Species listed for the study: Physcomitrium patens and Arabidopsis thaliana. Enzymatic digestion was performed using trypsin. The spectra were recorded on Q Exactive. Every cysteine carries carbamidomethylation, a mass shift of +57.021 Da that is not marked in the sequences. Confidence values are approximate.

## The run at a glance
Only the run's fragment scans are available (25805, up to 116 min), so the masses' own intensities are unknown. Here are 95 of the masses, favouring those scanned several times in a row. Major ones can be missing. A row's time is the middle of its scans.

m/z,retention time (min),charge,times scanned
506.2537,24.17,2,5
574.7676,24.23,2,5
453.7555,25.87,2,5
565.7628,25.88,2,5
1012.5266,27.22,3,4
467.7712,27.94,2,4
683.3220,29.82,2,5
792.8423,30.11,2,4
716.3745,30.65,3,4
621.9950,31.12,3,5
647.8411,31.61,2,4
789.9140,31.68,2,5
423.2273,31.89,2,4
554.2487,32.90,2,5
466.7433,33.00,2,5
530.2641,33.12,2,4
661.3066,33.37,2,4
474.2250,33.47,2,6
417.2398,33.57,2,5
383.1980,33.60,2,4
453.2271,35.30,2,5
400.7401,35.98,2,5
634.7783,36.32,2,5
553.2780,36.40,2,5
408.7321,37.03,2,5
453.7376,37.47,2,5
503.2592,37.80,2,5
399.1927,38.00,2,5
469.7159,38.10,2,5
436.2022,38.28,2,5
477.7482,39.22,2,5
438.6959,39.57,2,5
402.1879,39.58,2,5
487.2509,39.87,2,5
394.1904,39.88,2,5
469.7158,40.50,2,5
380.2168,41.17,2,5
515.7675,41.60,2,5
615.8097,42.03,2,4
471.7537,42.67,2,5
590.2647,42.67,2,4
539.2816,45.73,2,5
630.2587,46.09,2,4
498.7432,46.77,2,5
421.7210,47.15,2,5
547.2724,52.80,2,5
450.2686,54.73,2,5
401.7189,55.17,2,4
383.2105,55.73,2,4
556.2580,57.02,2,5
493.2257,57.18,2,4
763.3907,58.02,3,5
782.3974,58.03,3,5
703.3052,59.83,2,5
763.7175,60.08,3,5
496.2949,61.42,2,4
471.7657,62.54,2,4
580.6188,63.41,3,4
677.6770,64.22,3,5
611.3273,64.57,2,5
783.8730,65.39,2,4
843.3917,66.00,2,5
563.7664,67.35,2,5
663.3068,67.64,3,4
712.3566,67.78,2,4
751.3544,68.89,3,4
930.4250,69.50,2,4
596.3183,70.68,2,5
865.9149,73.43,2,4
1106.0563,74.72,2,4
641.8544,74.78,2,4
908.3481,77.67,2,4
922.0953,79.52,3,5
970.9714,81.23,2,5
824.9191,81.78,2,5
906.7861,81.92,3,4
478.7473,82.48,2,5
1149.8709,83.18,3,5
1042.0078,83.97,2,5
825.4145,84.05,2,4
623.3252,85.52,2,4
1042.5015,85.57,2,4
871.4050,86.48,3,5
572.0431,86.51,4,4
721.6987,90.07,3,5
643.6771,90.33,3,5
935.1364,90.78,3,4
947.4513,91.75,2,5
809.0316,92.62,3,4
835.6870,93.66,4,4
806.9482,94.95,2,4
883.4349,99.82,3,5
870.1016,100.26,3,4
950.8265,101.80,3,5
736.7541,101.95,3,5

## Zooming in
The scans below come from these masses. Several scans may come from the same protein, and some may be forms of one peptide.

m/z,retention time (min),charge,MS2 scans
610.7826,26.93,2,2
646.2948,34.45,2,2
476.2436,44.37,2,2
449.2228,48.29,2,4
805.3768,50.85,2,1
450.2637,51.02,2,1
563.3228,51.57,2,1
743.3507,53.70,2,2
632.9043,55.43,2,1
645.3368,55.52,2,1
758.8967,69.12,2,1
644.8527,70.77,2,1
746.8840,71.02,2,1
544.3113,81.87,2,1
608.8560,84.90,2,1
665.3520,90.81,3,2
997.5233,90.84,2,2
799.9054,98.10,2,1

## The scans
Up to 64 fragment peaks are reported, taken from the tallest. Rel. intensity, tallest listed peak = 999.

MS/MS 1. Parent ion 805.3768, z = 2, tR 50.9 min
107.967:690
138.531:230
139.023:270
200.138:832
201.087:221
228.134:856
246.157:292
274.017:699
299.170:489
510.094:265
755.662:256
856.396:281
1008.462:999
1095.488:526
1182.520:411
Likeliest peptide: NLAESSPYTSAQDAR, probability 0.90
Assignments:
  200.138 a2
  201.087 int. AE
  228.134 b2
  246.157 y2
  299.170 b3
  1008.462 y9
  1095.488 y10
  1182.520 y11

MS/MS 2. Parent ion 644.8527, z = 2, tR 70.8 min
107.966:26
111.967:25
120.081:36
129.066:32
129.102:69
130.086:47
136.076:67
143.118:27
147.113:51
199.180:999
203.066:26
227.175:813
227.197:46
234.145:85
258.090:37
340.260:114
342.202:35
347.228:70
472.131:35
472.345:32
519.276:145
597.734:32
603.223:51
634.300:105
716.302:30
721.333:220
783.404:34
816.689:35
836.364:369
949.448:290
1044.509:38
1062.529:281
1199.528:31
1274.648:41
Likeliest peptide: LIIIDSN[+0.9840]GDISK, probability 0.99
Assignments:
  129.102 y1-H2O
  130.086 y1-NH3
  147.113 y1
  199.180 a2
  203.066 int. DS
  227.175 b2
  234.145 y2
  340.260 b3
  342.202 int. IID
  347.228 y3
  519.276 y5
  634.300 y6
  721.333 y7
  836.364 y8
  949.448 y9
  1044.509 y10-H2O
  1062.529 y10

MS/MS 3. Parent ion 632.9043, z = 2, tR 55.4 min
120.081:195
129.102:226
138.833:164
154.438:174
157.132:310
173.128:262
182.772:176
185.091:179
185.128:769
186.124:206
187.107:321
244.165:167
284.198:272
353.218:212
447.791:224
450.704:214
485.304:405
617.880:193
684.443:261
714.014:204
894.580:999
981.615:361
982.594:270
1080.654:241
Likeliest peptide: LAVSPIAKPLAGK, probability 0.90
Assignments:
  129.102 y1-H2O
  157.132 a2
  185.091 int. SP
  185.128 b2
  186.124 y2-H2O
  187.107 y2-NH3
  284.198 b3
  353.218 b4-H2O
  447.791 y9++
  485.304 y5
  684.443 y7
  894.580 y9
  981.615 y10

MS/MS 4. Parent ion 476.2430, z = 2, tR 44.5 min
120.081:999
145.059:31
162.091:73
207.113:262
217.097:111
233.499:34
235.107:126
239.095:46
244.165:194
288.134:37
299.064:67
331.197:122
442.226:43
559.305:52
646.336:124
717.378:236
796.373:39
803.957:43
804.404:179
Likeliest peptide: FSASVESPK, probability 0.99
Assignments:
  120.081 F immonium
  207.113 a2
  217.097 b2-H2O
  235.107 b2
  244.165 y2
  288.134 b3-H2O
  331.197 y3
  442.226 y4-H2O
  559.305 y5
  646.336 y6
  717.378 y7
  804.404 y8

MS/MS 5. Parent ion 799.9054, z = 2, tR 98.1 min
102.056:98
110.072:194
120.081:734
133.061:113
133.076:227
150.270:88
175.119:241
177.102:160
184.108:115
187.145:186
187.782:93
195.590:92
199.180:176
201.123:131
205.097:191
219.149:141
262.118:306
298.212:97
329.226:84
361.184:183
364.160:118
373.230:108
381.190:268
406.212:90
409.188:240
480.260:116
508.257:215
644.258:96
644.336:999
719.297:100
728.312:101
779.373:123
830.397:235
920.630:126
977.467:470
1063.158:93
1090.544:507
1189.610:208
Likeliest peptide: GFGFVIFADPSVADR with an M+1 precursor, probability 0.99
Assignments:
  120.081 F immonium
  175.119 y1
  177.102 a2
  205.097 b2
  262.118 b3
  361.184 y3
  381.190 a4
  409.188 b4
  480.260 a5
  508.257 b5
  644.336 y6
  830.397 y8
  977.467 y9
  1090.544 y10
  1189.610 y11

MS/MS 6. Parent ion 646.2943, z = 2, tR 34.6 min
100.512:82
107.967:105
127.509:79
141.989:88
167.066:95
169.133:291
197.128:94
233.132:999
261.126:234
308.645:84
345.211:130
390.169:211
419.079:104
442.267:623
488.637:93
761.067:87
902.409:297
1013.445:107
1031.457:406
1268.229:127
Likeliest peptide: M[+15.9949]IEGNDSSPPTK, probability 0.90
Assignments:
  197.128 b2-CH4SO
  233.132 a2
  261.126 b2
  345.211 y3
  390.169 b3
  442.267 y4
  902.409 y9
  1013.445 y10-H2O
  1031.457 y10

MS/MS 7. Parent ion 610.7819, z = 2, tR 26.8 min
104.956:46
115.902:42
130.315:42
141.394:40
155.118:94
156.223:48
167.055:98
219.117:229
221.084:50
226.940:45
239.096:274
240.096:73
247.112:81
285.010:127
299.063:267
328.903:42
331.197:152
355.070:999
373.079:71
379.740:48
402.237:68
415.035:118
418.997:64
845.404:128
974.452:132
Likeliest peptide: M[+15.9949]VEGNSGQAPSK, probability 0.90
Assignments:
  219.117 a2
  247.112 b2
  331.197 y3
  402.237 y4
  845.404 y9
  974.452 y10

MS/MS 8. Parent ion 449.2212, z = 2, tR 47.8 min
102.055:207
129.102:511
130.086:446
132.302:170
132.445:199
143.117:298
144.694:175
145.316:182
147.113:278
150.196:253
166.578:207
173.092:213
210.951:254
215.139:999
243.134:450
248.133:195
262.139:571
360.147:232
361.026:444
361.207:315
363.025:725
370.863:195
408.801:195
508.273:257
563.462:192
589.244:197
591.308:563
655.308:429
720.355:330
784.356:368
Likeliest peptide: LEM[+15.9949]FVDK, probability 0.99
Assignments:
  102.055 E immonium
  129.102 y1-H2O
  130.086 y1-NH3
  147.113 y1
  215.139 a2
  243.134 b2
  262.139 y2
  361.207 y3
  508.273 y4
  591.308 y5-CH4SO
  655.308 y5
  720.355 y6-CH4SO
  784.356 y6

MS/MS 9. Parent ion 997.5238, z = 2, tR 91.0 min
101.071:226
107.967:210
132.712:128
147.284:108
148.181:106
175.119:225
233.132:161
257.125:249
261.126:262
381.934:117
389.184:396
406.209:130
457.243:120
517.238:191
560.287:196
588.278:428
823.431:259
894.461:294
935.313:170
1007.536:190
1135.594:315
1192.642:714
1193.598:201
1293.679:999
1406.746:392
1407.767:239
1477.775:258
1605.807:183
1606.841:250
Likeliest peptide: M[+15.9949]LQQAITGGALATASEFIR, probability 0.99
Assignments:
  101.071 Q immonium
  175.119 y1
  233.132 a2
  257.125 int. QQ
  261.126 b2
  389.184 b3
  517.238 b4
  560.287 a5
  588.278 b5
  823.431 y7
  894.461 y8
  1007.536 y9
  1135.594 y11
  1192.642 y12
  1293.679 y13
  1406.746 y14
  1477.775 y15

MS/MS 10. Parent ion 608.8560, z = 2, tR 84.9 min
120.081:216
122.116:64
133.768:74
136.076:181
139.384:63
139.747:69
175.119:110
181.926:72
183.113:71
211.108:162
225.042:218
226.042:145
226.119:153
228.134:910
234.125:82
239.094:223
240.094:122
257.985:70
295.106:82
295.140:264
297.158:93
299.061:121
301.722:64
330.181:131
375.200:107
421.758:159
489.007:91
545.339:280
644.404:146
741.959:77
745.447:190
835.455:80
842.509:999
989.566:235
Likeliest peptide: INFPTVGLSLR, probability 0.99
Assignments:
  120.081 F immonium
  175.119 y1
  211.108 b2-NH3
  228.134 b2
  375.200 b3
  421.758 y8++
  545.339 y5
  644.404 y6
  745.447 y7
  842.509 y8
  989.566 y9

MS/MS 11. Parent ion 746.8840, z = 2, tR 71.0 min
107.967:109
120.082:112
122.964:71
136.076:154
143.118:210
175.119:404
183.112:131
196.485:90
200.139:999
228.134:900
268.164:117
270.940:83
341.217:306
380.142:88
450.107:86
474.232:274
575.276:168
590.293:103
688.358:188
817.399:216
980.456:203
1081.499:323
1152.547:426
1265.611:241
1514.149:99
Likeliest peptide: NIIATYELTPSDR, probability 0.99
Assignments:
  136.076 Y immonium
  175.119 y1
  200.139 a2
  228.134 b2
  341.217 b3
  474.232 y4
  575.276 y5
  688.358 y6
  817.399 y7
  980.456 y8
  1081.499 y9
  1152.547 y10

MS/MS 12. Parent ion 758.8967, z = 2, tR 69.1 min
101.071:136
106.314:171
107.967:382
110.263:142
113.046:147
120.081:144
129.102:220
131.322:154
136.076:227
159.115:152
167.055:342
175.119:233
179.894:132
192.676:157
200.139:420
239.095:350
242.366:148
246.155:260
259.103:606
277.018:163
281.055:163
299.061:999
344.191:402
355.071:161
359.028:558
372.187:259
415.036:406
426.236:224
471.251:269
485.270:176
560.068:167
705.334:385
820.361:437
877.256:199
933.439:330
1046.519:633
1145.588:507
Likeliest peptide: GSNIVIIDSN[+0.9840]GDIAK, probability 0.80
Assignments:
  129.102 y1-H2O
  200.139 y2-H2O
  259.103 b3
  344.191 a4
  372.187 b4
  471.251 b5
  485.270 y5-H2O
  705.334 y7
  820.361 y8
  933.439 y9
  1046.519 y10
  1145.588 y11

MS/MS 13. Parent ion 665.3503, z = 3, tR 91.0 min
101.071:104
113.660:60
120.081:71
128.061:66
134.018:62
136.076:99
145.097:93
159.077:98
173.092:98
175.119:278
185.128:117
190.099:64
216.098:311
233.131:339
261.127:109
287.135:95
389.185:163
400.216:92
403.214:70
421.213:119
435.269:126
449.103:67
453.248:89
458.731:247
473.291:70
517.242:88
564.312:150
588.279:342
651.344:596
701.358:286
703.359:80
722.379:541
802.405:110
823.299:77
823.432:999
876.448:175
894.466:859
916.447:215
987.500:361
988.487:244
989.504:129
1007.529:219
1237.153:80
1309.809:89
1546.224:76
Same neutral mass as scan 9, in a different charge state and at about the same time. The peaks in common include that scan's b2, b3, b4, b5, y1, y7 and y8.
Likeliest peptide: M[+15.9949]LQQAITGGALATASEFIR, probability 0.99
Assignments:
  101.071 Q immonium
  120.081 F immonium
  145.097 int. AT-CO
  159.077 int. TG
  173.092 int. AT
  175.119 y1
  185.128 int. AI
  216.098 int. TGG
  233.131 a2
  261.127 b2
  287.135 int. TGGA
  389.185 b3
  403.214 y7-H2O++
  435.269 y3
  517.242 b4
  564.312 y4
  588.279 b5
  651.344 y5
  701.358 b6
  722.379 y6
  802.405 b7
  823.432 y7
  876.448 y8-H2O
  894.466 y8
  916.447 b9
  987.500 b10

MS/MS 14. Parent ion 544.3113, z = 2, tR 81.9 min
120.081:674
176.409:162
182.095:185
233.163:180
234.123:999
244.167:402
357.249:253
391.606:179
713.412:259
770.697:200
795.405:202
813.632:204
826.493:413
Likeliest peptide: NFLELNLPK, probability 0.98
Assignments:
  120.081 F immonium
  234.123 a2
  244.167 y2
  357.249 y3
  713.412 y6
  826.493 y7

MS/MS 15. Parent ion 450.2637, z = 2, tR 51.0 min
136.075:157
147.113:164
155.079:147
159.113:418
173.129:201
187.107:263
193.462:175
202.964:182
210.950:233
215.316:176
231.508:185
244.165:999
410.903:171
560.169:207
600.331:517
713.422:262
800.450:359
Likeliest peptide: VSLGVAEPK, probability 0.99
Assignments:
  147.113 y1
  159.113 a2
  187.107 b2
  244.165 y2
  600.331 y6
  713.422 y7
  800.450 y8

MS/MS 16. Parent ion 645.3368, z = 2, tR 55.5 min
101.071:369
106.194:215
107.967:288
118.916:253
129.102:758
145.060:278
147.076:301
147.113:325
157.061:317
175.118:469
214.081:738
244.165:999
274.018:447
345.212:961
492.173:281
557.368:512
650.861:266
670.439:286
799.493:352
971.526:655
Likeliest peptide: GSSSGDEIVLTPK, probability 0.90
Assignments:
  129.102 y1-H2O
  145.060 b2
  147.113 y1
  214.081 b3-H2O
  244.165 y2
  345.212 y3
  557.368 y5
  670.439 y6
  799.493 y7
  971.526 y9

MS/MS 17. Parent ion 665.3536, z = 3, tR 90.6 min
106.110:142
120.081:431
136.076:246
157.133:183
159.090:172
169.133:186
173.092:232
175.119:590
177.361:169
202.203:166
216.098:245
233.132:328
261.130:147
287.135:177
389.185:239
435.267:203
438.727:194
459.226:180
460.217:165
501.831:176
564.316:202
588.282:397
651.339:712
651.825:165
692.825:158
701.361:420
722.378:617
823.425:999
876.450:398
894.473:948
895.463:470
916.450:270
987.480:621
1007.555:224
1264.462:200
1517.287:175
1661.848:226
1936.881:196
The same neutral mass as scan 9, at another charge and at about the same time. Shared peaks include scan 9's b2, b3, b5, y1, y7, y8 and y9.
Likeliest peptide: M[+15.9949]LQQAITGGALATASEFIR, probability 0.99
Assignments:
  120.081 F immonium
  173.092 int. AT
  175.119 y1
  216.098 int. TGG
  233.132 a2
  261.130 b2
  287.135 int. TGGA
  389.185 b3
  435.267 y3
  438.727 y8-H2O++
  564.316 y4
  588.282 b5
  651.339 y5
  701.361 b6
  722.378 y6
  823.425 y7
  876.450 y8-H2O
  894.473 y8
  916.450 b9
  987.480 b10
  1007.555 y9

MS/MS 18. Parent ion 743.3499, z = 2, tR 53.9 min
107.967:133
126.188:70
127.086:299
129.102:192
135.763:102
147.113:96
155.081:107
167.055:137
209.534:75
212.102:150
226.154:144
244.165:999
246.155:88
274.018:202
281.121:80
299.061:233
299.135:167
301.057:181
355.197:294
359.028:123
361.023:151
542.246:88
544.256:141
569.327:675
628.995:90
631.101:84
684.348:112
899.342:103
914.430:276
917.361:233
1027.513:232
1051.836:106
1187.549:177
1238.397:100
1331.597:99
Likeliest peptide: GPGSCITEDPVEPK, probability 0.99
Assignments:
  127.086 a2
  129.102 y1-H2O
  147.113 y1
  155.081 b2
  212.102 b3
  226.154 y2-H2O
  244.165 y2
  281.121 b4-H2O
  299.135 b4
  355.197 y3-H2O
  569.327 y5
  684.348 y6
  899.342 b9-H2O
  914.430 y8
  917.361 b9
  1027.513 y9
  1187.549 y10
  1331.597 y12

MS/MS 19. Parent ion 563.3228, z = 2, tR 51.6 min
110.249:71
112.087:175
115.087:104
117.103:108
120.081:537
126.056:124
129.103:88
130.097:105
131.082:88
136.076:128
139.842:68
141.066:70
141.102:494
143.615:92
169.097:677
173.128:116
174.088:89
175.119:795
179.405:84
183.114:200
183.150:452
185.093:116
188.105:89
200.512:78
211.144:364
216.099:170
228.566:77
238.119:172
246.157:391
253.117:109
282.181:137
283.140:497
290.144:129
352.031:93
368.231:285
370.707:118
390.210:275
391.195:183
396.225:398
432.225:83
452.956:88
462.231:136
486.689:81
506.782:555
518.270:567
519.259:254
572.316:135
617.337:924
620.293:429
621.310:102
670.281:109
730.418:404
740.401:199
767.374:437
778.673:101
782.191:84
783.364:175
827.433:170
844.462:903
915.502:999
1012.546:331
Likeliest peptide: LPANLVQSQR, probability 0.99
Assignments:
  112.087 R-NH3 immonium
  141.102 int. PA-CO
  169.097 int. PA
  175.119 y1
  183.150 a2
  188.105 int. QS-CO
  211.144 b2
  216.099 int. QS
  282.181 b3
  283.140 int. PAN
  368.231 a4
  390.210 y3
  396.225 b4
  506.782 y9++
  518.270 y4
  617.337 y5
  730.418 y6
  827.433 y7-NH3
  844.462 y7
  915.502 y8
  1012.546 y9

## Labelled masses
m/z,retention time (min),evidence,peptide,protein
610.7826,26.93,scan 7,M[+15.9949]VEGNSGQAPSK,Uncharacterized protein (A0A2K1IK79)
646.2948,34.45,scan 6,M[+15.9949]IEGNDSSPPTK,Uncharacterized protein (A0A2K1IK79)
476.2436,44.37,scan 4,FSASVESPK,Uncharacterized protein (A9SDP8)
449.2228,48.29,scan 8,LEM[+15.9949]FVDK,Plastocyanin-like domain-containing protein (A0A2K1IW34)
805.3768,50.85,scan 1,NLAESSPYTSAQDAR,Apoptosis inhibitor 5 (A0A7I4D9Z4)
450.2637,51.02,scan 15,VSLGVAEPK,Nucleolar protein 56 (A9RLI9)
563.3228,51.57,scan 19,LPANLVQSQR,"a variant or close relative of 6-phosphogluconate dehydrogenase, decarboxylating (A9RZ40)"
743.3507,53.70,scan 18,GPGSCITEDPVEPK,Plastocyanin-like domain-containing protein (A0A2K1IW34)
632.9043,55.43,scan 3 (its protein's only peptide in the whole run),LAVSPIAKPLAGK,H/ACA ribonucleoprotein complex subunit 2 (A9SD11) (rests on one peptide)
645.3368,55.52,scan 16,GSSSGDEIVLTPK,Uncharacterized protein (A0A7I4CL31)
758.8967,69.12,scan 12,GSNIVIIDSN[+0.9840]GDIAK (uncertain),"Rhodanese domain-containing protein (A0A2K1L285), if the peptide is right"
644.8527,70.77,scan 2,LIIIDSN[+0.9840]GDISK,Rhodanese domain-containing protein (A0A2K1JG14)
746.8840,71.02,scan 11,NIIATYELTPSDR,Uncharacterized protein (A0A7I4CL31)
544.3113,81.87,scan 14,NFLELNLPK,Nucleolar protein 56 (A9RLI9)
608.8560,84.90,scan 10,INFPTVGLSLR,Plastocyanin-like domain-containing protein (A0A2K1IW34)
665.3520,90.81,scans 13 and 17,M[+15.9949]LQQAITGGALATASEFIR,Uncharacterized protein (A9SDP8)
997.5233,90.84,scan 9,M[+15.9949]LQQAITGGALATASEFIR,Uncharacterized protein (A9SDP8)
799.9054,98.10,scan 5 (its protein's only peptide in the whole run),GFGFVIFADPSVADR with an M+1 precursor,RRM domain-containing protein (A0A2K1L0T0) (rests on one peptide)

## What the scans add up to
- Scans 4, 9, 13 and 17: 2 peptides of Uncharacterized protein (LOC112294774, A9SDP8). These scans cover residues 6-14 and 126-144 of its 147 residues.
- Scans 6 and 7: 2 peptides of Uncharacterized protein (LOC112276039, A0A2K1IK79). These scans cover residues 273-284 and 356-367 of its 372 residues.
- Scans 8, 10 and 18: 3 peptides of Plastocyanin-like domain-containing protein (LOC112273318, A0A2K1IW34). These scans cover residues 46-52, 248-258 and 503-516 of its 581 residues.
- Scans 11 and 16: 2 peptides of Uncharacterized protein (LOC112277050, A0A7I4CL31). These scans cover residues 179-191 and 242-254 of its 564 residues.
- Scans 14 and 15: 2 peptides of Nucleolar protein 56 (LOC112293418, A9RLI9). These scans cover residues 77-85 and 94-102 of its 590 residues.